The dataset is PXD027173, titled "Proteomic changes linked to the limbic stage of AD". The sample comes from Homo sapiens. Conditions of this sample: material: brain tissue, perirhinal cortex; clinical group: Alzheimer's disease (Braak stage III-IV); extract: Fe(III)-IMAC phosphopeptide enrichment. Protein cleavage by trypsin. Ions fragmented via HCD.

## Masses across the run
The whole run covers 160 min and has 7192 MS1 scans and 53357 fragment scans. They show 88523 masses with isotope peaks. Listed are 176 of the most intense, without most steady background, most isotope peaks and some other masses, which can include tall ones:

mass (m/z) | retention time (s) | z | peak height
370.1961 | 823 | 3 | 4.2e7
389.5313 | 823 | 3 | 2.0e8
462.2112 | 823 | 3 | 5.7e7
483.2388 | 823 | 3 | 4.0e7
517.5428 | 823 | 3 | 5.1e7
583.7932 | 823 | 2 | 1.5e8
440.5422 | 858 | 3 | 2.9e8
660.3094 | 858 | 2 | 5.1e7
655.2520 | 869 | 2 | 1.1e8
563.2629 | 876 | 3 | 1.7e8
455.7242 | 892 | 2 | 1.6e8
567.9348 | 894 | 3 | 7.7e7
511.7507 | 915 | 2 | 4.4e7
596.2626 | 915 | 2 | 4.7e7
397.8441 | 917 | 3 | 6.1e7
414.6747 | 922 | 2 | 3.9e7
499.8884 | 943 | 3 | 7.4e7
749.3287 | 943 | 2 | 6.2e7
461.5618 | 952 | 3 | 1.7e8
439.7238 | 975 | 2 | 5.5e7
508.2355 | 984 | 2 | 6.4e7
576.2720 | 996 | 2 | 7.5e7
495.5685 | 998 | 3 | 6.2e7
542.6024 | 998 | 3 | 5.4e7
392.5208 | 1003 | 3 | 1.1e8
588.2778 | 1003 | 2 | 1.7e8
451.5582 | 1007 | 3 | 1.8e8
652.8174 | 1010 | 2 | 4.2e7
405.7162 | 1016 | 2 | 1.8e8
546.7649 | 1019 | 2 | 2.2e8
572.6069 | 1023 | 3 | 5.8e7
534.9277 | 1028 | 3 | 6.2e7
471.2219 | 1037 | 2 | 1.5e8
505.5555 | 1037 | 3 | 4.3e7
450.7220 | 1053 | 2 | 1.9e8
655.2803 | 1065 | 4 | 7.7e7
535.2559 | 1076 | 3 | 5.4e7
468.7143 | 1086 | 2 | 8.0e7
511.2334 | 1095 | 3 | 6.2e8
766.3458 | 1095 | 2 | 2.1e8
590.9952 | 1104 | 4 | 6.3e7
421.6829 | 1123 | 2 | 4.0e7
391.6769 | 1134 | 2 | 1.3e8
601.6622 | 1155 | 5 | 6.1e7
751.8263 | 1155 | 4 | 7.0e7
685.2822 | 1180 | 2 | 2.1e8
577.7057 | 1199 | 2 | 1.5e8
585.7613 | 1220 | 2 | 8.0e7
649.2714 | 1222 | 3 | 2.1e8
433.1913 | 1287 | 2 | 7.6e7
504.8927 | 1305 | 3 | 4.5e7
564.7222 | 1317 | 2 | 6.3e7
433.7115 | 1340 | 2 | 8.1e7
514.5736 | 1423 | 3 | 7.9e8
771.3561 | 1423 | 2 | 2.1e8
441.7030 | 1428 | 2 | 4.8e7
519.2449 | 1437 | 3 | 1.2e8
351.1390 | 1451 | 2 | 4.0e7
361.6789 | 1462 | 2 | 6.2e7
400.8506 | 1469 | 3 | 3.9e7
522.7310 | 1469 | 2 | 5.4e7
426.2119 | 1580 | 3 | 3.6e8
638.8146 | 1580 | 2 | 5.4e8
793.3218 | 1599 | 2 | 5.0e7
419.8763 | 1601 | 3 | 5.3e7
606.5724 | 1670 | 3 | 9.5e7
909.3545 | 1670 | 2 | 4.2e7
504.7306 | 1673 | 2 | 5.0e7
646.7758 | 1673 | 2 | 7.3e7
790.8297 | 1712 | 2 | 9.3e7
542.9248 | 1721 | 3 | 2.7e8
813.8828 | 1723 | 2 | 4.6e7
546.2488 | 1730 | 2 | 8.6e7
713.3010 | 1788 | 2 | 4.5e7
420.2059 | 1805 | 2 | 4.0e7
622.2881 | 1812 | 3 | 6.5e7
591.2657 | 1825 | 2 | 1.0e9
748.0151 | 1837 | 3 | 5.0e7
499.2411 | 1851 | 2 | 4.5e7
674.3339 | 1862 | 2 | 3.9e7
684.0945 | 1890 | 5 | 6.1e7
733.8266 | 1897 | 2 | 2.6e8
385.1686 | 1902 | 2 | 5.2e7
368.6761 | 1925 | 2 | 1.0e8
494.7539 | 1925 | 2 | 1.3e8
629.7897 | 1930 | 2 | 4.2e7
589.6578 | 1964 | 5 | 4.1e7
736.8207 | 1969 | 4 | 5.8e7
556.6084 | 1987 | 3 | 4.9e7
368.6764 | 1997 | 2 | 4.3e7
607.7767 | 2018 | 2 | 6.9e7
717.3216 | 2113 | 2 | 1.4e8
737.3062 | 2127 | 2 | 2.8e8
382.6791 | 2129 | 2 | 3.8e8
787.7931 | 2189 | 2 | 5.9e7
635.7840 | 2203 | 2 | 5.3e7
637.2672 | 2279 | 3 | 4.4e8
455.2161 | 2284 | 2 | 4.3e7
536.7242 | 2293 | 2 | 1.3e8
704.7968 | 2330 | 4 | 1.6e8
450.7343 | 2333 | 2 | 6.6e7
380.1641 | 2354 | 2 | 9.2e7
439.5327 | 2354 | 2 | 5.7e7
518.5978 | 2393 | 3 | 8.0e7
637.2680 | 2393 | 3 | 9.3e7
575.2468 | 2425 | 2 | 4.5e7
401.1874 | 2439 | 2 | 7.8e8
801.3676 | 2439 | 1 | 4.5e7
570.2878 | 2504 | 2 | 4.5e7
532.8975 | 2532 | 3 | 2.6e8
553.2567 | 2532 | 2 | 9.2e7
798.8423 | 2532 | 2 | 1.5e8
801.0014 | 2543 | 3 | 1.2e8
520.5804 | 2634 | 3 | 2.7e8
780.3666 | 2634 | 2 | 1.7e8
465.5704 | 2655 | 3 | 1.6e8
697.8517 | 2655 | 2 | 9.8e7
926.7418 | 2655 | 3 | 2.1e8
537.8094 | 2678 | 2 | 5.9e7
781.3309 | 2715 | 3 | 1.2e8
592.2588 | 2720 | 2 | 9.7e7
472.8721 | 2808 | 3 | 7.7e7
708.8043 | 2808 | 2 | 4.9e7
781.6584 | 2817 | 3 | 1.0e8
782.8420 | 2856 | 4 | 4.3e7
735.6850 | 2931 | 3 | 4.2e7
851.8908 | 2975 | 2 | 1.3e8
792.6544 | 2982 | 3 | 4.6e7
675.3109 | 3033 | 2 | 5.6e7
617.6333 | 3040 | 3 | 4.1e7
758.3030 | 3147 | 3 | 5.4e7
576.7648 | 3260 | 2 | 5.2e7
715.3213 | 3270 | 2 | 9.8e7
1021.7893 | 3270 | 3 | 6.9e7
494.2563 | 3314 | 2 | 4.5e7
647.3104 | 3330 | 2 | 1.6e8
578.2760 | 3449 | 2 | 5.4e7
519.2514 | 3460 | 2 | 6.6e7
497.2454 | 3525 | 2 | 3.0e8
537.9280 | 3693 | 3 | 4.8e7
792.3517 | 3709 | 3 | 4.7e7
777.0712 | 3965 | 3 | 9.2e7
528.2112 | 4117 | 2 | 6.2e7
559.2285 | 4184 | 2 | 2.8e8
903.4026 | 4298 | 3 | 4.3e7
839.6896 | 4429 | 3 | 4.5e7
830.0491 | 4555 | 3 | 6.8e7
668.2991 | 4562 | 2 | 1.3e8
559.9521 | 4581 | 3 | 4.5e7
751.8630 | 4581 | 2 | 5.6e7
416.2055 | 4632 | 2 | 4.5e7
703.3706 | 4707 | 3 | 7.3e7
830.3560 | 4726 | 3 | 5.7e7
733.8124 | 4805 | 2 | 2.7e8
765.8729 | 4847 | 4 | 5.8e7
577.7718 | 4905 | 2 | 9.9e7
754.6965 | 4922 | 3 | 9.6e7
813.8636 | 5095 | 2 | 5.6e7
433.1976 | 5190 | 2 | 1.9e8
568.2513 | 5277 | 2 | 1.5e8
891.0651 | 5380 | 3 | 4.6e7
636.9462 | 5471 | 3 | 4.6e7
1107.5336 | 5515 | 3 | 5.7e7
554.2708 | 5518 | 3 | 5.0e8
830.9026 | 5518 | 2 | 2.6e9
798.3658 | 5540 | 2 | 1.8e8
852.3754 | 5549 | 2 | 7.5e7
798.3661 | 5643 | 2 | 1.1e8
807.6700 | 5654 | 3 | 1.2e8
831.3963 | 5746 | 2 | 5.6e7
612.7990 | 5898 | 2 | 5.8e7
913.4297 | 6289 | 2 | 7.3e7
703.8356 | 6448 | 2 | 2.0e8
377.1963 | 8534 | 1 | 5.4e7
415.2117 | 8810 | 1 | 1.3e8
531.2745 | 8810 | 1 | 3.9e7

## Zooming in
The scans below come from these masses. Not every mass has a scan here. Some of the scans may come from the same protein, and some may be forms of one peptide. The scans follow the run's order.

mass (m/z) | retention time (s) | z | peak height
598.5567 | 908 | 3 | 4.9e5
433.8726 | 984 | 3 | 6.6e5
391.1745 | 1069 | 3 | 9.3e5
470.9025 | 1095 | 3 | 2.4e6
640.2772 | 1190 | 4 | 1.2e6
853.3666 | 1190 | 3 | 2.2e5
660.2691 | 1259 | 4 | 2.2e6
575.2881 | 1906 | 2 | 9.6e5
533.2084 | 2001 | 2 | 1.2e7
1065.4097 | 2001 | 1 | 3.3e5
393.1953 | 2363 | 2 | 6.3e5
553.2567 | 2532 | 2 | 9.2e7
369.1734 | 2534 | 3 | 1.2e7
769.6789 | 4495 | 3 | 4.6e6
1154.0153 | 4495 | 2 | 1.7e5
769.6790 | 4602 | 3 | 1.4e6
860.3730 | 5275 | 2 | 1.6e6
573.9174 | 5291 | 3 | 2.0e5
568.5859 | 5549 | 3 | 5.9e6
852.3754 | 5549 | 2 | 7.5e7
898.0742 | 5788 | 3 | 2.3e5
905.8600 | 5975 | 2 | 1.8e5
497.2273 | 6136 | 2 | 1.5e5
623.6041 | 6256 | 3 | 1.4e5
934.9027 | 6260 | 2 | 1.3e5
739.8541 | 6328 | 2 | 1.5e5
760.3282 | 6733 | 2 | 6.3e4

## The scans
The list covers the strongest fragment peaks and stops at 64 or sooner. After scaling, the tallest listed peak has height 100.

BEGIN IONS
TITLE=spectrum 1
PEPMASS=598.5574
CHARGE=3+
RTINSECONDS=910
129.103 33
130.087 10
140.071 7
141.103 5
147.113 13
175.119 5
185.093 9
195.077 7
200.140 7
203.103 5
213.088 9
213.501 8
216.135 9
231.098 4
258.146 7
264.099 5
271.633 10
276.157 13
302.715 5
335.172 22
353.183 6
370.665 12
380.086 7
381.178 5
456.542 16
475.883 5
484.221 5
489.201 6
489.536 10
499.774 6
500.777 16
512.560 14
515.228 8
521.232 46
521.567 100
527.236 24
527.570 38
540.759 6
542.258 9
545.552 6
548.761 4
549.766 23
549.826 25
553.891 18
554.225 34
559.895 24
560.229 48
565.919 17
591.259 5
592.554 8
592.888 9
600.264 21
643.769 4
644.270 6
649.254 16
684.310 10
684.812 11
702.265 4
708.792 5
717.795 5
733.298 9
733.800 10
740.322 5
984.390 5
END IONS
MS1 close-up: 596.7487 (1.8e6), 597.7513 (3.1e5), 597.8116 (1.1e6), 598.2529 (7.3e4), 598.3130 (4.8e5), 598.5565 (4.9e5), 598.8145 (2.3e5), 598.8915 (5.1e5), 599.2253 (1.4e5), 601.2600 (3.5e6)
Peptide candidates:
1. ETS(ph)VSKEDT(ph)DHEEK | 0.95
Source protein: PC4 and SFRS1-interacting protein (PSIP1, O75475)
Fragment assignments:
| m/z | ion |
|---|---|
| 147.113 | y1 |
| 276.157 | y2 |
| 203.103 | y3 2+ |
| 542.258 | y4 |
| 271.633 | y4 2+ |
| 649.254 | y10 2+ |
| 231.098 | b2 |
| 129.103 | y1-H2O |
| 130.087 | y1-NH3 |
| 258.146 | y2-H2O |
| 740.322 | y6-H3PO4 |
| 370.665 | y6-H3PO4 2+ |
| 984.390 | y8-H3PO4 |
| 600.264 | y10-H3PO4 2+ |
| 733.298 | y12-H3PO4 2+ |
| 213.088 | b2-H2O |
| 380.086 | b3-H2O |
| 592.554 | parent-H2O 3+ |
| 592.888 | parent-NH3 3+ |
| 733.800 | y12-H3PO4 2+ 13C |

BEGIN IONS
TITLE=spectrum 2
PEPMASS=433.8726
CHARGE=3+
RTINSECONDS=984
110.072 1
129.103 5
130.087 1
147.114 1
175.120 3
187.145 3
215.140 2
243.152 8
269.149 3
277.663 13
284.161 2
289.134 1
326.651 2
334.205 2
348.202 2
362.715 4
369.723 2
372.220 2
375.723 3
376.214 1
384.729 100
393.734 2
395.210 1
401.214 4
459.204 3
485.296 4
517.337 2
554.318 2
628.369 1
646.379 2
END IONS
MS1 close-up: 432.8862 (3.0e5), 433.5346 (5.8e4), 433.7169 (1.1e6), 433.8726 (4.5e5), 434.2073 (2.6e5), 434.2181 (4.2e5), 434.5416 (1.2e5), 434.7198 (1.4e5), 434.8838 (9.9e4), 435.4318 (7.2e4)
Peptide candidates:
1. KC(cam)ST(ph)PEEIKK | 0.50
2. KC(cam)S(ph)TPEEIKK | 0.40
Source protein: Destrin (DSTN, P60981)
Fragment assignments (best match):
| m/z | ion |
|---|---|
| 147.114 | y1 |
| 517.337 | y4 |
| 646.379 | y5 |
| 372.220 | y6 2+ |
| 289.134 | b2 |
| 129.103 | y1-H2O |
| 130.087 | y1-NH3 |
| 628.369 | y5-H2O |
| 459.204 | b4-H3PO4 |
| 401.214 | parent-H3PO4 3+ |

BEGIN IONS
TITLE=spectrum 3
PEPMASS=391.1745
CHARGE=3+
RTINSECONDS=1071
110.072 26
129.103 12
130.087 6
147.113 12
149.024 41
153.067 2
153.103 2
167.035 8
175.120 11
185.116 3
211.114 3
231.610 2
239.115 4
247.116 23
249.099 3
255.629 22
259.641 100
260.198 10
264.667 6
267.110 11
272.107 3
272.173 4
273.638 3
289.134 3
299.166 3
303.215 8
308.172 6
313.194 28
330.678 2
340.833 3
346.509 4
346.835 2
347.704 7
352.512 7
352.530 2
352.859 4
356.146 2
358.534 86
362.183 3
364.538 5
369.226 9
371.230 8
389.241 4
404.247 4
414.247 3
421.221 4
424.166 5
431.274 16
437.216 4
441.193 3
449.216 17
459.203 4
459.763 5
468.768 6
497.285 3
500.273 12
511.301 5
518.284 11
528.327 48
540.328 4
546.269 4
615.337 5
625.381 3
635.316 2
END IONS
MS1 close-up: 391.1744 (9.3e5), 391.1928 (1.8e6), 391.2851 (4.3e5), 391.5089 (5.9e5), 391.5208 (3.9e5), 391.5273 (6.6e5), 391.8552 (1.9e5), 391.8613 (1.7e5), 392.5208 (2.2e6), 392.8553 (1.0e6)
Peptide candidates:
1. KC(cam)S(ph)TPEEIK | 0.60
2. KC(cam)ST(ph)PEEIK | 0.35
Source protein: Destrin (DSTN, P60981)
Fragment assignments (best match):
| m/z | ion |
|---|---|
| 147.113 | y1 |
| 260.198 | y2 |
| 389.241 | y3 |
| 518.284 | y4 |
| 615.337 | y5 |
| 308.172 | y5 2+ |
| 289.134 | b2 |
| 129.103 | y1-H2O |
| 130.087 | y1-NH3 |
| 371.230 | y3-H2O |
| 500.273 | y4-H2O |
| 299.166 | y5-H2O 2+ |
| 272.107 | b2-NH3 |
| 459.203 | b4-H3PO4 |
| 356.146 | internal PEE |

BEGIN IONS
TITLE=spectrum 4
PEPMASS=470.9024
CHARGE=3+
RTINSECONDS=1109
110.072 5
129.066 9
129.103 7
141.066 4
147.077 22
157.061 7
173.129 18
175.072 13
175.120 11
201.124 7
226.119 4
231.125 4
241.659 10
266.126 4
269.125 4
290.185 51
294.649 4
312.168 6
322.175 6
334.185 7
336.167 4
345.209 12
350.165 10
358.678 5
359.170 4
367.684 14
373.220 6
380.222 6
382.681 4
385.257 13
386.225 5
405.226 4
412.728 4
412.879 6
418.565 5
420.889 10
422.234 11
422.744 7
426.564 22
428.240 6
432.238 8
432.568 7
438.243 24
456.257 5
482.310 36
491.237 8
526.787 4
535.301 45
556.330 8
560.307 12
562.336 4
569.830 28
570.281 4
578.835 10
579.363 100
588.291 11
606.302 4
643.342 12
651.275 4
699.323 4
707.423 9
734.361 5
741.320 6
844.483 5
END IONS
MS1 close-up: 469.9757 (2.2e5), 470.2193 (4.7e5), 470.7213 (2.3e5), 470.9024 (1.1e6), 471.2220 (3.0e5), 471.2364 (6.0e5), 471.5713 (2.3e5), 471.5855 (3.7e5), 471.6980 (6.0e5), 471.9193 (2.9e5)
Peptide candidates:
1. SSPS(ph)KHQPPPIR | 0.70
2. SS(ph)PSKHQPPPIR | 0.20
3. S(ph)SPSKHQPPPIR | 0.10
Source protein: Dihydropyrimidinase-related protein 1 (CRMP1, Q14194)
Fragment assignments (best match):
| m/z | ion |
|---|---|
| 175.120 | y1 |
| 385.257 | y3 |
| 482.310 | y4 |
| 241.659 | y4 2+ |
| 579.363 | y5 |
| 290.185 | y5 2+ |
| 707.423 | y6 |
| 844.483 | y7 |
| 422.744 | y7 2+ |
| 412.879 | y10 3+ |
| 175.072 | b2 |
| 562.336 | y5-NH3 |
| 569.830 | y10-H3PO4 2+ |
| 157.061 | b2-H2O |
| 606.302 | b6-H3PO4 |
| 734.361 | b7-H3PO4 |
| 367.684 | b7-H3PO4 2+ |
| 147.077 | a2 |
| 438.243 | parent-H3PO4 3+ |
| 226.119 | internal QP |
| 266.126 | internal HQ |
| 110.072 | imm H |

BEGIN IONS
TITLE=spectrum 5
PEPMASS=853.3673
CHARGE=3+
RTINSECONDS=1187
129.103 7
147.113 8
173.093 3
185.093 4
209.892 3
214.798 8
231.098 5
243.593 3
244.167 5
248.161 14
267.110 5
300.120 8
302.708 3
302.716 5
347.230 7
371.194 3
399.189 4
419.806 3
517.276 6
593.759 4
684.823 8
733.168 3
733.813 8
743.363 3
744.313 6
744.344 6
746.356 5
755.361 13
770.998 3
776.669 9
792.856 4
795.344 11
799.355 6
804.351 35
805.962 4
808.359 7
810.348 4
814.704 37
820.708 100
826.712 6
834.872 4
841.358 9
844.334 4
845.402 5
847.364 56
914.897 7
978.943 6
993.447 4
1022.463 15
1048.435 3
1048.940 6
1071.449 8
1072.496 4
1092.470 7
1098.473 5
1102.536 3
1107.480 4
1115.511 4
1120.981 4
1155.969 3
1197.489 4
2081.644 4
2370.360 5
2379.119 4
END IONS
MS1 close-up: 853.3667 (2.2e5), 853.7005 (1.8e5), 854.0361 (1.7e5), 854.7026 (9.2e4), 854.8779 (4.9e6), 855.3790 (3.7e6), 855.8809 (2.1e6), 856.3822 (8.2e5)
Peptide candidates:
1. ETSVSKEDTDHEEKAS(ph)NEDVTK | 0.99
Source protein: PC4 and SFRS1-interacting protein (PSIP1, O75475)
Fragment assignments:
| m/z | ion |
|---|---|
| 147.113 | y1 |
| 248.161 | y2 |
| 347.230 | y3 |
| 733.813 | y12 2+ |
| 1071.449 | y18 2+ |
| 1120.981 | y19 2+ |
| 776.669 | y20 3+ |
| 810.348 | y21 3+ |
| 231.098 | b2 |
| 1092.470 | b10 |
| 744.313 | b13 2+ |
| 808.359 | b14 2+ |
| 1155.969 | b20 2+ |
| 129.103 | y1-H2O |
| 845.402 | y8-H3PO4 |
| 1102.536 | y10-H3PO4 |
| 684.823 | y12-H3PO4 2+ |
| 792.856 | y14-H3PO4 2+ |
| 914.897 | y16-H3PO4 2+ |
| 978.943 | y17-H3PO4 2+ |
| 1022.463 | y18-H3PO4 2+ |
| 1115.511 | y20-H3PO4 2+ |
| 300.120 | b3-H2O |
| 399.189 | b4-H2O |
| 743.363 | b7-H2O |
| 744.344 | b7-NH3 |
| 799.355 | b14-H2O 2+ |
| 834.872 | b15-H2O 2+ |
| 1197.489 | b21-H2O 2+ |
| 820.708 | parent-H3PO4 3+ |
| 847.364 | parent-H2O 3+ |
| 267.110 | internal HE |

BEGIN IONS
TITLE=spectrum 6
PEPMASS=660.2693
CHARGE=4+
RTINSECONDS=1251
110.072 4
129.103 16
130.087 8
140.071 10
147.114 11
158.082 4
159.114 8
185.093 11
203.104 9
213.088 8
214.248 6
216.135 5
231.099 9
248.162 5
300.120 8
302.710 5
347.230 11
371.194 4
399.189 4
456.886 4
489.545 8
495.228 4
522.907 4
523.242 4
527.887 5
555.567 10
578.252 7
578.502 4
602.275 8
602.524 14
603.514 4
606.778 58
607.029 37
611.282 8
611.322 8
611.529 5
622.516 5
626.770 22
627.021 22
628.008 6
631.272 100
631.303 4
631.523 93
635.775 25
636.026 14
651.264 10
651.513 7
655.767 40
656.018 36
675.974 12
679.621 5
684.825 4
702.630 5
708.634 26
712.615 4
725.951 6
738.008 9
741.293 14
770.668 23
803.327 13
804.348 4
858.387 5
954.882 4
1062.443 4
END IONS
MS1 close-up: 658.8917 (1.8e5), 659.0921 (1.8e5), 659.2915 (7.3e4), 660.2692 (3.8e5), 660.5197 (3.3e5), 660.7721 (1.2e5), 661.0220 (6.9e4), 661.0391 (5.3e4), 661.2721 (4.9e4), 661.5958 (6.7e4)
Relative to scan 5, this peptide measures about 79.97 Da heavier. Shared peaks include that scan's b2, y1, y2 and y3. Moved by the same mass, divided by the ion's charge: that scan's y20 3+ to 803.327.
Peptide candidates:
1. ETSVSKEDT(ph)DHEEKAS(ph)NEDVTK | 0.50
2. ETSVS(ph)KEDTDHEEKAS(ph)NEDVTK | 0.30
3. ETS(ph)VSKEDTDHEEKAS(ph)NEDVTK | 0.05
Source protein: PC4 and SFRS1-interacting protein (PSIP1, O75475)
Fragment assignments (best match):
| m/z | ion |
|---|---|
| 147.114 | y1 |
| 248.162 | y2 |
| 347.230 | y3 |
| 489.545 | y12 3+ |
| 527.887 | y13 3+ |
| 741.293 | y18 3+ |
| 803.327 | y20 3+ |
| 628.008 | y21 4+ |
| 231.099 | b2 |
| 129.103 | y1-H2O |
| 130.087 | y1-NH3 |
| 684.825 | y12-H3PO4 2+ |
| 954.882 | y16-H3PO4 2+ |
| 1062.443 | y18-H3PO4 2+ |
| 213.088 | b2-H2O |
| 300.120 | b3-H2O |
| 399.189 | b4-H2O |
| 858.387 | b8-H2O |
| 203.104 | a2 |
| 635.775 | parent-H3PO4 4+ |
| 655.767 | parent-H2O 4+ |
| 656.018 | parent-NH3 4+ |
| 110.072 | imm H |
| 636.026 | parent-H3PO4 4+ 13C |

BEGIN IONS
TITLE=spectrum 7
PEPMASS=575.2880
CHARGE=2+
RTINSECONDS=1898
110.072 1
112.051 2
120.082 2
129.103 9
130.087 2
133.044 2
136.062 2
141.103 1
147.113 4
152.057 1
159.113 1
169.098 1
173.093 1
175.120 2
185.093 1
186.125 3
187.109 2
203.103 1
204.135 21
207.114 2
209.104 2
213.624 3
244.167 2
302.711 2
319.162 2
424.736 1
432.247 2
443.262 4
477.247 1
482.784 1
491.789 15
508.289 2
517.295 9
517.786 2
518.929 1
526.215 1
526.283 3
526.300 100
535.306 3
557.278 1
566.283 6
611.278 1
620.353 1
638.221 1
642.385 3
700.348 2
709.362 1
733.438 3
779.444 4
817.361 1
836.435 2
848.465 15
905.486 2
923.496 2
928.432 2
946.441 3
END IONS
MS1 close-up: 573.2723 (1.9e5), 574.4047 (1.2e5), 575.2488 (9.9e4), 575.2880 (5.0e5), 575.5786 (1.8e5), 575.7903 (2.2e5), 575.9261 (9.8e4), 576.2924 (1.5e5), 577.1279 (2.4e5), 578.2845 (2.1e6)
Peptide candidates:
1. S(ph)PSRPILDGK | 0.95
Source protein: Oligophrenin-1 (OPHN1, O60890)
Fragment assignments:
| m/z | ion |
|---|---|
| 147.113 | y1 |
| 204.135 | y2 |
| 319.162 | y3 |
| 432.247 | y4 |
| 642.385 | y6 |
| 443.262 | y8 2+ |
| 491.789 | y9 2+ |
| 946.441 | b8 |
| 129.103 | y1-H2O |
| 130.087 | y1-NH3 |
| 186.125 | y2-H2O |
| 187.109 | y2-NH3 |
| 482.784 | y9-H2O 2+ |
| 620.353 | b6-H3PO4 |
| 733.438 | b7-H3PO4 |
| 848.465 | b8-H3PO4 |
| 928.432 | b8-H2O |
| 424.736 | b8-H3PO4 2+ |
| 905.486 | b9-H3PO4 |
| 526.300 | parent-H3PO4 2+ |
| 566.283 | parent-H2O 2+ |
| 185.093 | internal PS |

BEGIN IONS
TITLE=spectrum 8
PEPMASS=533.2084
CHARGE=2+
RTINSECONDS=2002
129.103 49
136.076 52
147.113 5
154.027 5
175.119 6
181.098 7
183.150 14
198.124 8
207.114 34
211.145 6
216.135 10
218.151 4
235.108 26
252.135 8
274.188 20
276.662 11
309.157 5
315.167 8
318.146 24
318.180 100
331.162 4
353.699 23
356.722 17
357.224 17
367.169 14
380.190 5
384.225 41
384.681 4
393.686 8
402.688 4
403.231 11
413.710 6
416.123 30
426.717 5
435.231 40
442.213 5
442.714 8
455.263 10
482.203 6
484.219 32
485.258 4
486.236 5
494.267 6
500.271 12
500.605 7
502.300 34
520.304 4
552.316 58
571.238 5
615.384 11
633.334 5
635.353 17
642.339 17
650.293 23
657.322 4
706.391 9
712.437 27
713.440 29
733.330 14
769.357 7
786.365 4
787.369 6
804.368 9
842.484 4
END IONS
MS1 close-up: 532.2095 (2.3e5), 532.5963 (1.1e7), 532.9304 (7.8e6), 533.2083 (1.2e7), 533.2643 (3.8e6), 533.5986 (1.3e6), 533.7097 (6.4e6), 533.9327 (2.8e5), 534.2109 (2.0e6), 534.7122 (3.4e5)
Peptide candidates:
1. YAT(ph)PAPS(ph)AK | 0.99
Source protein: Dihydropyrimidinase-related protein 1 (CRMP1, Q14194)
Fragment assignments:
| m/z | ion |
|---|---|
| 147.113 | y1 |
| 218.151 | y2 |
| 482.203 | y4 |
| 650.293 | y6 |
| 235.108 | b2 |
| 416.123 | b3 |
| 129.103 | y1-H2O |
| 384.225 | y4-H3PO4 |
| 455.263 | y5-H3PO4 |
| 552.316 | y6-H3PO4 |
| 276.662 | y6-H3PO4 2+ |
| 733.330 | y7-H3PO4 |
| 367.169 | y7-H3PO4 2+ |
| 804.368 | y8-H3PO4 |
| 402.688 | y8-H3PO4 2+ |
| 318.146 | b3-H3PO4 |
| 486.236 | b5-H3PO4 |
| 207.114 | a2 |
| 484.219 | parent-H3PO4 2+ |
| 136.076 | imm Y |

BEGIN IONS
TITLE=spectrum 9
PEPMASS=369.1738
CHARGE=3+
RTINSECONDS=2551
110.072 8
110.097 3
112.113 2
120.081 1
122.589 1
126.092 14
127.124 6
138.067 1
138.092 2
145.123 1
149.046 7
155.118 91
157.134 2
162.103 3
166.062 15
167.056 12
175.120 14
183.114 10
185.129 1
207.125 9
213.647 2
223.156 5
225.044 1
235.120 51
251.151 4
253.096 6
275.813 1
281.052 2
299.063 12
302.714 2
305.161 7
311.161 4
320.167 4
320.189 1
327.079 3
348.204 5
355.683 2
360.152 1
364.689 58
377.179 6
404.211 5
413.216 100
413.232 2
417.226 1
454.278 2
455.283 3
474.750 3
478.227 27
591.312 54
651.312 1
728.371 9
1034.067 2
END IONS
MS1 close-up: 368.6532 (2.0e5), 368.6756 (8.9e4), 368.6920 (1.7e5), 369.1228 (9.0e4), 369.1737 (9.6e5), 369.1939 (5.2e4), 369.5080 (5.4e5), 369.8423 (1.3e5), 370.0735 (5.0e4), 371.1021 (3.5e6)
Peptide candidates:
1. S(ph)IPHITSDR | 0.99
Source protein: Dihydropyrimidinase-related protein 1 (CRMP1, Q14194)
Fragment assignments:
| m/z | ion |
|---|---|
| 175.120 | y1 |
| 377.179 | y3 |
| 478.227 | y4 |
| 591.312 | y5 |
| 728.371 | y6 |
| 364.689 | y6 2+ |
| 413.216 | y7 2+ |
| 275.813 | y7 3+ |
| 360.152 | y3-NH3 |
| 355.683 | y6-H2O 2+ |
| 404.211 | y7-H2O 2+ |
| 183.114 | b2-H3PO4 |
| 417.226 | b4-H3PO4 |
| 253.096 | a2 |
| 207.125 | internal PH-CO |
| 223.156 | internal HI-CO |
| 235.120 | internal PH |
| 251.151 | internal HI |
| 348.204 | internal IPH |
| 651.312 | internal PHITSD |
| 110.072 | imm H |

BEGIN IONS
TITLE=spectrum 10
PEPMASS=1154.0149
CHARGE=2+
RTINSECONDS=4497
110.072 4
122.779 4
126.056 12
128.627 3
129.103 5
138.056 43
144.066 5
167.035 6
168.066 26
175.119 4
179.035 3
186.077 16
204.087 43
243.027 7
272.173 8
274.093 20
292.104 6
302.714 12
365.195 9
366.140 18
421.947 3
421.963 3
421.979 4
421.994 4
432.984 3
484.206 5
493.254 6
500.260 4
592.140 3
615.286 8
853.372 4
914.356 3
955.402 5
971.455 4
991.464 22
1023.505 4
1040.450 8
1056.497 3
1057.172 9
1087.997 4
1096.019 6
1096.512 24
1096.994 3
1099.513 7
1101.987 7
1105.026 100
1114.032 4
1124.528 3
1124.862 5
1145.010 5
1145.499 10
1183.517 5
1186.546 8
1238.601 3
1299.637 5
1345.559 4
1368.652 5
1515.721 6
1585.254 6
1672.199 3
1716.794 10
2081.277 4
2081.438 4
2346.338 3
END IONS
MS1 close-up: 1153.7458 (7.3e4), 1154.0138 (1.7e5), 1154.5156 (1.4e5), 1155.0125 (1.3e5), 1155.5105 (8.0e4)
Peptide candidates:
1. NLHQSNFS(ph)LSGAQIDDNNPR | 0.98
Source protein: Dihydropyrimidinase-related protein 1 (CRMP1, Q14194)
Fragment assignments:
| m/z | ion |
|---|---|
| 175.119 | y1 |
| 272.173 | y2 |
| 500.260 | y4 |
| 615.286 | y5 |
| 971.455 | y8 |
| 1099.513 | y10 |
| 1186.546 | y11 |
| 1299.637 | y12 |
| 1040.450 | y18 2+ |
| 1096.994 | y19 2+ |
| 365.195 | b3 |
| 493.254 | b4 |
| 1368.652 | y13-H3PO4 |
| 1515.721 | y14-H3PO4 |
| 1716.794 | y16-H3PO4 |
| 991.464 | y18-H3PO4 2+ |
| 1087.997 | y19-H2O 2+ |
| 1023.505 | b9-H3PO4 |
| 1238.601 | b12-H3PO4 |
| 1105.026 | parent-H3PO4 2+ |
| 1145.010 | parent-H2O 2+ |
| 1145.499 | parent-NH3 2+ |
| 110.072 | imm H |

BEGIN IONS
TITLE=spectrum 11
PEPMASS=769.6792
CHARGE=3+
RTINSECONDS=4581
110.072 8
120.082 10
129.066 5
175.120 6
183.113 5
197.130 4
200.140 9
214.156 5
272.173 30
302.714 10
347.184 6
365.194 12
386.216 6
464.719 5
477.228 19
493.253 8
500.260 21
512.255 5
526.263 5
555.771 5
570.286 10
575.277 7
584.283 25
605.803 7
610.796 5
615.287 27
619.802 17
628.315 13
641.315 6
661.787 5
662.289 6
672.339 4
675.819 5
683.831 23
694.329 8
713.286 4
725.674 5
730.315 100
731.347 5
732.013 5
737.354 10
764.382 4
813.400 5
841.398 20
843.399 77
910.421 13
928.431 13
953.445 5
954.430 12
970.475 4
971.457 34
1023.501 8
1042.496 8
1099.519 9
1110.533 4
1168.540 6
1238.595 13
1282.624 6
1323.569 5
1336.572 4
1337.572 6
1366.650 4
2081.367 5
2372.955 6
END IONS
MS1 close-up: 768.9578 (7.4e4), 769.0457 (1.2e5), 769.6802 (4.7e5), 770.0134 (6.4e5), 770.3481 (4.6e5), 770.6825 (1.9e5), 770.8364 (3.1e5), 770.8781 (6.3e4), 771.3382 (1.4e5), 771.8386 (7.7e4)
The same neutral mass as scan 10, at another charge. A modification may sit on another residue here, which would move the fragments between the two sites. The peaks in common include that scan's b3, b4, y1, y2, y4, y5, y8 and y10.
Peptide candidates:
1. NLHQSNFSLS(ph)GAQIDDNNPR | 0.98
Source protein: Dihydropyrimidinase-related protein 1 (CRMP1, Q14194)
Fragment assignments:
| m/z | ion |
|---|---|
| 175.120 | y1 |
| 272.173 | y2 |
| 386.216 | y3 |
| 500.260 | y4 |
| 615.287 | y5 |
| 730.315 | y6 |
| 843.399 | y7 |
| 971.457 | y8 |
| 1042.496 | y9 |
| 1099.519 | y10 |
| 365.194 | b3 |
| 493.253 | b4 |
| 694.329 | b6 |
| 841.398 | b7 |
| 928.431 | b8 |
| 464.719 | b8 2+ |
| 1336.572 | b12 |
| 713.286 | y6-NH3 |
| 953.445 | y8-H2O |
| 954.430 | y8-NH3 |
| 477.228 | y8-H2O 2+ |
| 1168.540 | y11-H3PO4 |
| 641.315 | y12-H3PO4 2+ |
| 347.184 | b3-H2O |
| 910.421 | b8-H2O |
| 1023.501 | b9-H2O |
| 512.255 | b9-H2O 2+ |
| 1110.533 | b10-H3PO4 |
| 555.771 | b10-H3PO4 2+ |
| 584.283 | b11-H3PO4 2+ |
| 1238.595 | b12-H3PO4 |
| 619.802 | b12-H3PO4 2+ |
| 1366.650 | b13-H3PO4 |
| 683.831 | b13-H3PO4 2+ |
| 200.140 | a2 |
| 813.400 | a7 |
| 129.066 | internal GA |
| 110.072 | imm H |
| 120.082 | imm F |
| 1337.572 | b12 13C |

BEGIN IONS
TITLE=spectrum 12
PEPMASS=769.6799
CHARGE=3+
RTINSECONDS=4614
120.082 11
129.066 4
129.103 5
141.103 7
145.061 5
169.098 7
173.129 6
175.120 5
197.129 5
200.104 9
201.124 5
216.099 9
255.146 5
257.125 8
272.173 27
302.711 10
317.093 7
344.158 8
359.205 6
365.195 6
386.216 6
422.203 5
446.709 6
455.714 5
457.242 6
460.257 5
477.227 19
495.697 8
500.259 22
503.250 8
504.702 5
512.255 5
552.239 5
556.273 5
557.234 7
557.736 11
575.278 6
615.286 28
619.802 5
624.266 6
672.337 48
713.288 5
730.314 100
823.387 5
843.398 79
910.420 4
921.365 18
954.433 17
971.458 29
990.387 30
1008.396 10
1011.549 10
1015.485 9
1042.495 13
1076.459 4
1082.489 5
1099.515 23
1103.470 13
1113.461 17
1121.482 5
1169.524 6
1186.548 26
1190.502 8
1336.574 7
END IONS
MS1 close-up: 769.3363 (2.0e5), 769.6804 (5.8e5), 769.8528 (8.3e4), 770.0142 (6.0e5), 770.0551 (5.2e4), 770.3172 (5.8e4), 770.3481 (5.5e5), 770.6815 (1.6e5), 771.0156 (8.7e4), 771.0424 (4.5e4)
Same precursor as scan 11. A modification may sit on another residue here, which would move the fragments between the two sites. The peaks in common include scan 11's y3, y4, y5, y6, y7, y8, y9 and y10.
Peptide candidates:
1. NLHQS(ph)NFSLSGAQIDDNNPR | 0.99
Source protein: Dihydropyrimidinase-related protein 1 (CRMP1, Q14194)
Fragment assignments:
| m/z | ion |
|---|---|
| 175.120 | y1 |
| 272.173 | y2 |
| 386.216 | y3 |
| 500.259 | y4 |
| 615.286 | y5 |
| 730.314 | y6 |
| 843.398 | y7 |
| 422.203 | y7 2+ |
| 971.458 | y8 |
| 1042.495 | y9 |
| 1099.515 | y10 |
| 1186.548 | y11 |
| 365.195 | b3 |
| 921.365 | b7 |
| 1008.396 | b8 |
| 504.702 | b8 2+ |
| 1121.482 | b9 |
| 1336.574 | b12 |
| 255.146 | y2-NH3 |
| 713.288 | y6-NH3 |
| 954.433 | y8-NH3 |
| 477.227 | y8-H2O 2+ |
| 1082.489 | y10-NH3 |
| 1169.524 | y11-NH3 |
| 823.387 | b7-H3PO4 |
| 910.420 | b8-H3PO4 |
| 990.387 | b8-H2O |
| 455.714 | b8-H3PO4 2+ |
| 495.697 | b8-H2O 2+ |
| 1103.470 | b9-H2O |
| 512.255 | b9-H3PO4 2+ |
| 552.239 | b9-H2O 2+ |
| 1190.502 | b10-H2O |
| 624.266 | b11-H2O 2+ |
| 619.802 | b12-H3PO4 2+ |
| 129.066 | internal GA |
| 145.061 | internal SG |
| 173.129 | internal SL-CO |
| 200.104 | internal AQ |
| 201.124 | internal SL |
| 216.099 | internal SGA |
| 257.125 | internal GAQ |
| 344.158 | internal SGAQ |
| 120.082 | imm F |

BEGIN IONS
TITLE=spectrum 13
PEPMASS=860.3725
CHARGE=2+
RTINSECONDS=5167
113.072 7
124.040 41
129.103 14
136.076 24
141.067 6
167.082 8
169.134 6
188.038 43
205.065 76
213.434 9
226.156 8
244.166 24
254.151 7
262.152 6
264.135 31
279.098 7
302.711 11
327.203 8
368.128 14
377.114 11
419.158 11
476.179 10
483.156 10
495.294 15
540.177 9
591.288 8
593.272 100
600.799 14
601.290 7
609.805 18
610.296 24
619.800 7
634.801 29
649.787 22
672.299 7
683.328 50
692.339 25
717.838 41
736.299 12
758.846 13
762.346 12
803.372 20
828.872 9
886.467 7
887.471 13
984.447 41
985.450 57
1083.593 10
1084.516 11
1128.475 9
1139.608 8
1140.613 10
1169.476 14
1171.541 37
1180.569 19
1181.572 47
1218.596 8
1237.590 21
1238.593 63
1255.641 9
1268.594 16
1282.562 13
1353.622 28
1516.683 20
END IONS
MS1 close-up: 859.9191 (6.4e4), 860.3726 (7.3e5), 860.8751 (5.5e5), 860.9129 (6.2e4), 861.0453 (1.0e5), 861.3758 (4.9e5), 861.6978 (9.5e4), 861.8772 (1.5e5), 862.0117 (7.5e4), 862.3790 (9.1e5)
Peptide candidates:
1. GM(ox)YDGPVYEVPAT(ph)PK | 0.99
Source protein: Dihydropyrimidinase-related protein 1 (CRMP1, Q14194)
Fragment assignments:
| m/z | ion |
|---|---|
| 244.166 | y2 |
| 593.272 | y5 |
| 692.339 | y6 |
| 984.447 | y8 |
| 1180.569 | y10 |
| 1237.590 | y11 |
| 205.065 | b2 |
| 368.128 | b3 |
| 483.156 | b4 |
| 540.177 | b5 |
| 736.299 | b7 |
| 129.103 | y1-H2O |
| 226.156 | y2-H2O |
| 327.203 | y3-H3PO4 |
| 495.294 | y5-H3PO4 |
| 803.372 | y7-H2O |
| 886.467 | y8-H3PO4 |
| 1139.608 | y11-H3PO4 |
| 610.296 | y11-H2O 2+ |
| 141.067 | b2-CH4SO |
| 419.158 | b4-CH4SO |
| 476.179 | b5-CH4SO |
| 672.299 | b7-CH4SO |
| 254.151 | internal GPV |
| 136.076 | imm Y |
| 1140.613 | y11-H3PO4 13C |

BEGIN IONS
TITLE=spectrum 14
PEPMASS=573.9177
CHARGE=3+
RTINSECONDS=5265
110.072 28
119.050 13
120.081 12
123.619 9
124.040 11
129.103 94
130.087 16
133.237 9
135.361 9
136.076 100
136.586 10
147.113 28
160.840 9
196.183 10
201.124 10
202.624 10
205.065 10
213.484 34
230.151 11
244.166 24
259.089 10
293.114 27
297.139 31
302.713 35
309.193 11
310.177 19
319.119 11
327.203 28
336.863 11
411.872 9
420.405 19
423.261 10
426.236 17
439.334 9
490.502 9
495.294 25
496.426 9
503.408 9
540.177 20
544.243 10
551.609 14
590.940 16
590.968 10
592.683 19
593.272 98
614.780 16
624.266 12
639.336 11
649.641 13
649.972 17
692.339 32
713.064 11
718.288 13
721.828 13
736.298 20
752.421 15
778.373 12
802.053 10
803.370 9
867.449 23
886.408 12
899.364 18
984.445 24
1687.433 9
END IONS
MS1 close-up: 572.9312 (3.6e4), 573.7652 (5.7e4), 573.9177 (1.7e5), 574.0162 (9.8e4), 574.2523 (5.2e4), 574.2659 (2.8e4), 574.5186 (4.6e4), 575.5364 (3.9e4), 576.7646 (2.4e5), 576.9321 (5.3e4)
Same neutral mass as scan 13, at another charge, but 2 min later. Recurring here: scan 13's b2, b5, b7, y2, y5, y6 and y8.
Peptide candidates:
1. GM(ox)YDGPVYEVPAT(ph)PK | 0.99
Source protein: Dihydropyrimidinase-related protein 1 (CRMP1, Q14194)
Fragment assignments:
| m/z | ion |
|---|---|
| 147.113 | y1 |
| 244.166 | y2 |
| 593.272 | y5 |
| 297.139 | y5 2+ |
| 692.339 | y6 |
| 984.445 | y8 |
| 205.065 | b2 |
| 540.177 | b5 |
| 736.298 | b7 |
| 899.364 | b8 |
| 129.103 | y1-H2O |
| 130.087 | y1-NH3 |
| 327.203 | y3-H3PO4 |
| 495.294 | y5-H3PO4 |
| 803.370 | y7-H2O |
| 718.288 | b7-H2O |
| 293.114 | internal YE |
| 136.076 | imm Y |

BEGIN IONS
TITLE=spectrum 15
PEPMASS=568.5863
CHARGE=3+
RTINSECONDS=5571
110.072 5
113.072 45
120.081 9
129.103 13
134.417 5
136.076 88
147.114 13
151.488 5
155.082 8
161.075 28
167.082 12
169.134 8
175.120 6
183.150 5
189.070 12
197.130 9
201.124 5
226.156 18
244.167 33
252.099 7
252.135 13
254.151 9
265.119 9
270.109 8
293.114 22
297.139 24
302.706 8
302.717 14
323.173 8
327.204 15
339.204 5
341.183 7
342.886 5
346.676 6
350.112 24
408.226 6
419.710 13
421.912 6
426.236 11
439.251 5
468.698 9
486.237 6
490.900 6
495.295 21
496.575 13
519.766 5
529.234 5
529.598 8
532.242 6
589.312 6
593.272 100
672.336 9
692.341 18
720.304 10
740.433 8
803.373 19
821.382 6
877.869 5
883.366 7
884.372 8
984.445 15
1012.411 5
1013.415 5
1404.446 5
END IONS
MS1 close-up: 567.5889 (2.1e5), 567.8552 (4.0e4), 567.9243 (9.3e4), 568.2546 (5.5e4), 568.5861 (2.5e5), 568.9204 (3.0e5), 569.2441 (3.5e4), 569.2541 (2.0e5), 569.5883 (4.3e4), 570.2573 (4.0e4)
Relative to scan 13, the neutral mass is about 15.99 Da lighter. The peaks in common include that scan's y2, y5, y6 and y8. Moved by the same mass: scan 13's b2 to 189.070, b7 to 720.304.
Peptide candidates:
1. GMYDGPVYEVPAT(ph)PK | 0.99
Source protein: Dihydropyrimidinase-related protein 1 (CRMP1, Q14194)
Fragment assignments:
| m/z | ion |
|---|---|
| 147.114 | y1 |
| 244.167 | y2 |
| 593.272 | y5 |
| 297.139 | y5 2+ |
| 692.341 | y6 |
| 346.676 | y6 2+ |
| 821.382 | y7 |
| 984.445 | y8 |
| 189.070 | b2 |
| 720.304 | b7 |
| 883.366 | b8 |
| 1012.411 | b9 |
| 129.103 | y1-H2O |
| 226.156 | y2-H2O |
| 327.204 | y3-H3PO4 |
| 495.295 | y5-H3PO4 |
| 803.373 | y7-H2O |
| 161.075 | a2 |
| 155.082 | internal GP |
| 169.134 | internal PV-CO |
| 197.130 | internal PV |
| 254.151 | internal GPV |
| 265.119 | internal YE-CO |
| 270.109 | internal DGP |
| 293.114 | internal YE |
| 350.112 | internal PAT(ph) |
| 136.076 | imm Y |
| 884.372 | b8 13C |
| 1013.415 | b9 13C |

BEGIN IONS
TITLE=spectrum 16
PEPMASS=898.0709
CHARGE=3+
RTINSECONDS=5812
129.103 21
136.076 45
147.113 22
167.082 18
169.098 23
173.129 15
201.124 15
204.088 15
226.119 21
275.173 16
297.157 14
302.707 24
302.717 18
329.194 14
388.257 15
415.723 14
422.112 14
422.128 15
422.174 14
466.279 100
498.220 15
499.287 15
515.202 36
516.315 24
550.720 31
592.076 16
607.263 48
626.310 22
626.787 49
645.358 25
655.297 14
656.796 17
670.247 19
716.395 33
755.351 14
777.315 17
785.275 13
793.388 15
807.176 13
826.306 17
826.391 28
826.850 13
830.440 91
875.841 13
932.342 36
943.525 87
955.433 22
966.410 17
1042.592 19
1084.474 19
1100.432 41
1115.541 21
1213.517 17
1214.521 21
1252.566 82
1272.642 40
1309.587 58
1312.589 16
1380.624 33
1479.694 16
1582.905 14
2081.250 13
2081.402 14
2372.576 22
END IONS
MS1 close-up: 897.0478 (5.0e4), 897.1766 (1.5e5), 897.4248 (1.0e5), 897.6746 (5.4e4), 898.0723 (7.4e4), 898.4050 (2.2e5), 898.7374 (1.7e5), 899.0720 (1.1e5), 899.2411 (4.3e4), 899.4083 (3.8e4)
Peptide candidates:
1. APES(ph)PPSADPALVAGPAEEAEC(cam)PPPR | 0.85
2. APESPPS(ph)ADPALVAGPAEEAEC(cam)PPPR | 0.15
Source protein: DNA-directed RNA polymerase II subunit GRINL1A, isoforms 4/5 (POLR2M, Q6EEV4)
Fragment assignments (best match):
| m/z | ion |
|---|---|
| 466.279 | y4 |
| 626.310 | y5 |
| 755.351 | y6 |
| 826.391 | y7 |
| 955.433 | y8 |
| 1084.474 | y9 |
| 1252.566 | y11 |
| 626.787 | y11 2+ |
| 1309.587 | y12 |
| 655.297 | y12 2+ |
| 1380.624 | y13 |
| 1479.694 | y14 |
| 169.098 | b2 |
| 932.342 | b9 |
| 1100.432 | b11 |
| 1213.517 | b12 |
| 1312.589 | b13 |
| 1115.541 | b12-H3PO4 |
| 226.119 | internal AGP |
| 297.157 | internal AGPA |
| 498.220 | internal PAEEA |
| 1214.521 | b12 13C |

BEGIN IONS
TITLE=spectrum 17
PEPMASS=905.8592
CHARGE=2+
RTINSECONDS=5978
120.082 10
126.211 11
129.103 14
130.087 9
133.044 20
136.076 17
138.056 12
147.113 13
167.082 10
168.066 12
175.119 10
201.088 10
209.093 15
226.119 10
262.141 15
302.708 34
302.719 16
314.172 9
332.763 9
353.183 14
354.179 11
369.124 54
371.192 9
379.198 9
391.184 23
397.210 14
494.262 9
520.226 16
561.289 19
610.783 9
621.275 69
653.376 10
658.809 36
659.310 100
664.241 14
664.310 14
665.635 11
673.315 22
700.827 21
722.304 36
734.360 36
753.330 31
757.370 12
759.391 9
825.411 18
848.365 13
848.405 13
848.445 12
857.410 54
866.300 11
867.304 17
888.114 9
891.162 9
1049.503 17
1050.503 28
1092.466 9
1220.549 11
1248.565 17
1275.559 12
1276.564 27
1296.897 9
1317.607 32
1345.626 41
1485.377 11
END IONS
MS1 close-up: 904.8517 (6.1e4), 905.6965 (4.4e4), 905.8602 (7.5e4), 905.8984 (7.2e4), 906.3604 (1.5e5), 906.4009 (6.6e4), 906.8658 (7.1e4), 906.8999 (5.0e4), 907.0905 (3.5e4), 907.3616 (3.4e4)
Peptide candidates:
1. (pyro)-QPC(cam)PS(ph)ESDIITEEDK | 0.98
Source protein: PC4 and SFRS1-interacting protein (PSIP1, O75475)
Fragment assignments:
| m/z | ion |
|---|---|
| 147.113 | y1 |
| 262.141 | y2 |
| 391.184 | y3 |
| 520.226 | y4 |
| 621.275 | y5 |
| 734.360 | y6 |
| 1049.503 | y9 |
| 209.093 | b2 |
| 369.124 | b3 |
| 129.103 | y1-H2O |
| 130.087 | y1-NH3 |
| 664.241 | b6-H3PO4 |
| 866.300 | b8-H3PO4 |
| 1092.466 | b10-H3PO4 |
| 133.044 | imm C(cam) |

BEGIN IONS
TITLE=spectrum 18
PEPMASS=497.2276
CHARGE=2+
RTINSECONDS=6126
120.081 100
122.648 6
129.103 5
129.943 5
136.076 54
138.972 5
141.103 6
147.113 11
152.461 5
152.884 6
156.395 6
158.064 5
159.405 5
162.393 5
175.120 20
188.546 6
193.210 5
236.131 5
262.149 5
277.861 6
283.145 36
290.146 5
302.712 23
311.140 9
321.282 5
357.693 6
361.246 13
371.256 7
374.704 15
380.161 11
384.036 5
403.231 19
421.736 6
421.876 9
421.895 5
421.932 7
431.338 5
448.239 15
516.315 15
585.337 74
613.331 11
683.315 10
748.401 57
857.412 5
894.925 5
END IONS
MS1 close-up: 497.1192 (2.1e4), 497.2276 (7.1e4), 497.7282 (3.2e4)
Peptide candidates:
1. FYS(ph)LLDR | 0.99
Source protein: Oligophrenin-1 (OPHN1, O60890)
Fragment assignments:
| m/z | ion |
|---|---|
| 175.120 | y1 |
| 290.146 | y2 |
| 403.231 | y3 |
| 516.315 | y4 |
| 683.315 | y5 |
| 311.140 | b2 |
| 585.337 | y5-H3PO4 |
| 748.401 | y6-H3PO4 |
| 374.704 | y6-H3PO4 2+ |
| 380.161 | b3-H3PO4 |
| 283.145 | a2 |
| 448.239 | parent-H3PO4 2+ |
| 120.081 | imm F |
| 136.076 | imm Y |

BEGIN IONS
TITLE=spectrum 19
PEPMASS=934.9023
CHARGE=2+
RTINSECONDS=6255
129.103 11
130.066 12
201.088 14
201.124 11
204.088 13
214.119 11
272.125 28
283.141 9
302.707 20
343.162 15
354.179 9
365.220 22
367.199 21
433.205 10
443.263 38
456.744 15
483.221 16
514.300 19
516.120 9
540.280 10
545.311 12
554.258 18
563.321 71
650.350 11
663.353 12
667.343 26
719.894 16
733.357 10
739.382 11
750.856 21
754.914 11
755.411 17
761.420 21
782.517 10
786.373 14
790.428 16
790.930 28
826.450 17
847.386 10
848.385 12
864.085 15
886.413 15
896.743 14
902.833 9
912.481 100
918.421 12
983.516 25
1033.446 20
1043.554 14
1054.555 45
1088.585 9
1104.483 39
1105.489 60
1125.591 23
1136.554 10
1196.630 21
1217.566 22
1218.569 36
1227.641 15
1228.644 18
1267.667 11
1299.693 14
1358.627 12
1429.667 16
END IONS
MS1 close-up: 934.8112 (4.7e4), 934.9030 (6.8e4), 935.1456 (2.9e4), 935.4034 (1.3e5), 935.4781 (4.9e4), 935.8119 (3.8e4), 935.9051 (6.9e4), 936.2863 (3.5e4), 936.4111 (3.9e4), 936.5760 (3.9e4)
Peptide candidates:
1. AEAAAS(ph)ALADADADLEER | 0.99
Source protein: Charged multivesicular body protein 2a (CHMP2A, O43633)
Fragment assignments:
| m/z | ion |
|---|---|
| 433.205 | y3 |
| 847.386 | y7 |
| 918.421 | y8 |
| 1033.446 | y9 |
| 1104.483 | y10 |
| 1217.566 | y11 |
| 201.088 | b2 |
| 272.125 | b3 |
| 343.162 | b4 |
| 483.221 | b6-H3PO4 |
| 554.258 | b7-H3PO4 |
| 667.343 | b8-H3PO4 |

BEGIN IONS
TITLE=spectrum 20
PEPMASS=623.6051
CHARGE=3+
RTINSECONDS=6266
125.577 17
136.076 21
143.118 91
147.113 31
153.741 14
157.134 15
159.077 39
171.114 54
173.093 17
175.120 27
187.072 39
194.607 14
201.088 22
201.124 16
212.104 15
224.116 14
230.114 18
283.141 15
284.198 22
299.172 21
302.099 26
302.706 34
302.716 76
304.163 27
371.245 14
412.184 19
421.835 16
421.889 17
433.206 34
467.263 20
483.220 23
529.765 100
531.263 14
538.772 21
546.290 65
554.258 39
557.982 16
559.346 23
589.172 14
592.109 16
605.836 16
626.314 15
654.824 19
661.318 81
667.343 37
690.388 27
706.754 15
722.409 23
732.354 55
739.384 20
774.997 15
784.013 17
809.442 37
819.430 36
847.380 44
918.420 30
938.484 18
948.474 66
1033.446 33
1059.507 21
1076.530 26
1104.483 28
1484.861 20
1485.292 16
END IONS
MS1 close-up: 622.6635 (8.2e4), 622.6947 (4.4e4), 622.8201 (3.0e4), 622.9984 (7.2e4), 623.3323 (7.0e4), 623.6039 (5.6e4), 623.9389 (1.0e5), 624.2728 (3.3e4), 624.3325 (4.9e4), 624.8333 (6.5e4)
The same neutral mass as scan 19, in a different charge state and at about the same time. Shared peaks include that scan's b2, y3, y7, y8, y9 and y10.
Peptide candidates:
1. AEAAAS(ph)ALADADADLEER | 0.99
Source protein: Charged multivesicular body protein 2a (CHMP2A, O43633)
Fragment assignments:
| m/z | ion |
|---|---|
| 175.120 | y1 |
| 304.163 | y2 |
| 433.206 | y3 |
| 546.290 | y4 |
| 661.318 | y5 |
| 732.354 | y6 |
| 847.380 | y7 |
| 918.420 | y8 |
| 1033.446 | y9 |
| 1104.483 | y10 |
| 201.088 | b2 |
| 483.220 | b6-H3PO4 |
| 554.258 | b7-H3PO4 |
| 667.343 | b8-H3PO4 |
| 173.093 | a2 |
| 302.099 | internal DAD |

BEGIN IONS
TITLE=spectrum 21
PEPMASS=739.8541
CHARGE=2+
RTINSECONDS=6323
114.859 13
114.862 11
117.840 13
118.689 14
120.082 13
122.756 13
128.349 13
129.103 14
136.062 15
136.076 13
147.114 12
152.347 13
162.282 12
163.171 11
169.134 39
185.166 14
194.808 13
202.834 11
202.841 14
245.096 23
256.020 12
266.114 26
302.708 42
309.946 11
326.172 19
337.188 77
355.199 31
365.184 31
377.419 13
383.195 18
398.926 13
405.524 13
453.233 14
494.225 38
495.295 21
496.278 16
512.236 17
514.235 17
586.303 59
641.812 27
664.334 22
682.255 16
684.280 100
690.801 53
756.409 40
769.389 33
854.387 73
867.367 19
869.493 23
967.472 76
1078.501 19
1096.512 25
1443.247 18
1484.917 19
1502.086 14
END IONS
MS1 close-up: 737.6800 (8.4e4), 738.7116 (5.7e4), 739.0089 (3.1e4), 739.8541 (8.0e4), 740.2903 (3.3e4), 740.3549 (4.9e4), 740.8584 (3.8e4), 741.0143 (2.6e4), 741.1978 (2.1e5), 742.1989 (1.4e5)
Peptide candidates:
1. EGPVEIGLPC(cam)S(ph)IK | 0.90
Source protein: Protein kinase C theta type (PRKCQ, Q04759)
Fragment assignments:
| m/z | ion |
|---|---|
| 147.114 | y1 |
| 684.280 | y5 |
| 854.387 | y7 |
| 967.472 | y8 |
| 1096.512 | y9 |
| 383.195 | b4 |
| 512.236 | b5 |
| 129.103 | y1-H2O |
| 586.303 | y5-H3PO4 |
| 756.409 | y7-H3PO4 |
| 869.493 | y8-H3PO4 |
| 1078.501 | y9-H2O |
| 266.114 | b3-H2O |
| 365.184 | b4-H2O |
| 494.225 | b5-H2O |
| 664.334 | b7-H2O |
| 355.199 | a4 |
| 326.172 | internal PVE |
| 496.278 | internal PVEIG |

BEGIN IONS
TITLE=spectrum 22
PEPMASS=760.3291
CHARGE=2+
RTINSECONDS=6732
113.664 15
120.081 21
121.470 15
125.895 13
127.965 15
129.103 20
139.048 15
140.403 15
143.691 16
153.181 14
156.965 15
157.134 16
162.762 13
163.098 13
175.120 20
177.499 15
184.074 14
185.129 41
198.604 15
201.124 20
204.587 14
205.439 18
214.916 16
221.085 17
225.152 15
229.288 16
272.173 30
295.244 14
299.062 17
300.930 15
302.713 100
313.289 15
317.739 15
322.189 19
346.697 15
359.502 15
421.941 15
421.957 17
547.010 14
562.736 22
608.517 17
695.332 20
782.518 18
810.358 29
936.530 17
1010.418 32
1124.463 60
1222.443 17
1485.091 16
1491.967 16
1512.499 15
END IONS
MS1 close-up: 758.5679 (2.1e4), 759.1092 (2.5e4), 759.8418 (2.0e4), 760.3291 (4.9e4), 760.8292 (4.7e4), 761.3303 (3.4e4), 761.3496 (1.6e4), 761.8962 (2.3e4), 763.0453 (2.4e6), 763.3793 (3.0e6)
Peptide candidates:
1. ALINS(ph)MDQNMFR | 0.99
Source protein: Protein kinase C theta type (PRKCQ, Q04759)
Fragment assignments:
| m/z | ion |
|---|---|
| 175.120 | y1 |
| 322.189 | y2 |
| 695.332 | y5 |
| 810.358 | y6 |
| 1222.443 | y9 |
| 185.129 | b2 |
| 1010.418 | y8-H3PO4 |
| 1124.463 | y9-H3PO4 |
| 562.736 | y9-H3PO4 2+ |
| 157.134 | a2 |
| 120.081 | imm F |

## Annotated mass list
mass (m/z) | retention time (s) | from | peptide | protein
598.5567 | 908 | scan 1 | ETS(ph)VSKEDT(ph)DHEEK | PSIP1
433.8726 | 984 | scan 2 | KC(cam)ST(ph)PEEIKK (site uncertain) | DSTN
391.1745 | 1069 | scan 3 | KC(cam)S(ph)TPEEIK (site uncertain) | DSTN
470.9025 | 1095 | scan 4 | SSPS(ph)KHQPPPIR (site uncertain) | CRMP1
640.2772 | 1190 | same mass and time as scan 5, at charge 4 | ETSVSKEDTDHEEKAS(ph)NEDVTK | PSIP1
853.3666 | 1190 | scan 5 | ETSVSKEDTDHEEKAS(ph)NEDVTK | PSIP1
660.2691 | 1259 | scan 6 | ETSVSKEDT(ph)DHEEKAS(ph)NEDVTK (site uncertain) | PSIP1
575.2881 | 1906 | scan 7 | S(ph)PSRPILDGK | OPHN1
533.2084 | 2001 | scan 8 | YAT(ph)PAPS(ph)AK | CRMP1
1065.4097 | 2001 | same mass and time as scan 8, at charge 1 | YAT(ph)PAPS(ph)AK | CRMP1
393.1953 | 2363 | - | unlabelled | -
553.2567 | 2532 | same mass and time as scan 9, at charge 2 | S(ph)IPHITSDR | CRMP1
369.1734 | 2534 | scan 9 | S(ph)IPHITSDR | CRMP1
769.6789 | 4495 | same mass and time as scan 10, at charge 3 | NLHQSNFS(ph)LSGAQIDDNNPR | CRMP1
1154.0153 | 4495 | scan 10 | NLHQSNFS(ph)LSGAQIDDNNPR | CRMP1
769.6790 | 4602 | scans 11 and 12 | NLHQS(ph)NFSLSGAQIDDNNPR | CRMP1
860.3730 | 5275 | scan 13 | GM(ox)YDGPVYEVPAT(ph)PK | CRMP1
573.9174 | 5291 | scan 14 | GM(ox)YDGPVYEVPAT(ph)PK | CRMP1
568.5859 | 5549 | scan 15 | GMYDGPVYEVPAT(ph)PK | CRMP1
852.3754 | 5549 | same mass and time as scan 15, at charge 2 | GMYDGPVYEVPAT(ph)PK | CRMP1
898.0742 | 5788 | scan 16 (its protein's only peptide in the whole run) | APES(ph)PPSADPALVAGPAEEAEC(cam)PPPR (site uncertain) | POLR2M (rests on one peptide)
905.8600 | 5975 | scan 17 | (pyro)-QPC(cam)PS(ph)ESDIITEEDK | PSIP1
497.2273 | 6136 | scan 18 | FYS(ph)LLDR | OPHN1
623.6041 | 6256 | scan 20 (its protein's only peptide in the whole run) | AEAAAS(ph)ALADADADLEER | CHMP2A (rests on one peptide)
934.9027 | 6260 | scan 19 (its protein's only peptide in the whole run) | AEAAAS(ph)ALADADADLEER | CHMP2A (rests on one peptide)
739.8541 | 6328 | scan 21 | EGPVEIGLPC(cam)S(ph)IK | PRKCQ
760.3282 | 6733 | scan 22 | ALINS(ph)MDQNMFR | PRKCQ

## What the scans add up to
- Scans 1, 5, 6 and 17: 3 peptides of PC4 and SFRS1-interacting protein (PSIP1, O75475). These scans cover residues 114-135 and 202-216 of its 530 residues.
- Scans 2 and 3: 2 peptides of Destrin (DSTN, P60981). These scans cover residues 22-31 of its 165 residues.
- Scans 4, 8, 9, 10, 11, 12, 13, 14 and 15: 5 peptides of Dihydropyrimidinase-related protein 1 (CRMP1, Q14194). These scans cover residues 8-16 and 497-552 of its 572 residues.
- Scans 7 and 18: 2 peptides of Oligophrenin-1 (OPHN1, O60890). These scans cover residues 141-147 and 652-661 of its 802 residues.
- Scans 21 and 22: 2 peptides of Protein kinase C theta type (PRKCQ, Q04759). These scans cover residues 313-325 and 681-692 of its 706 residues.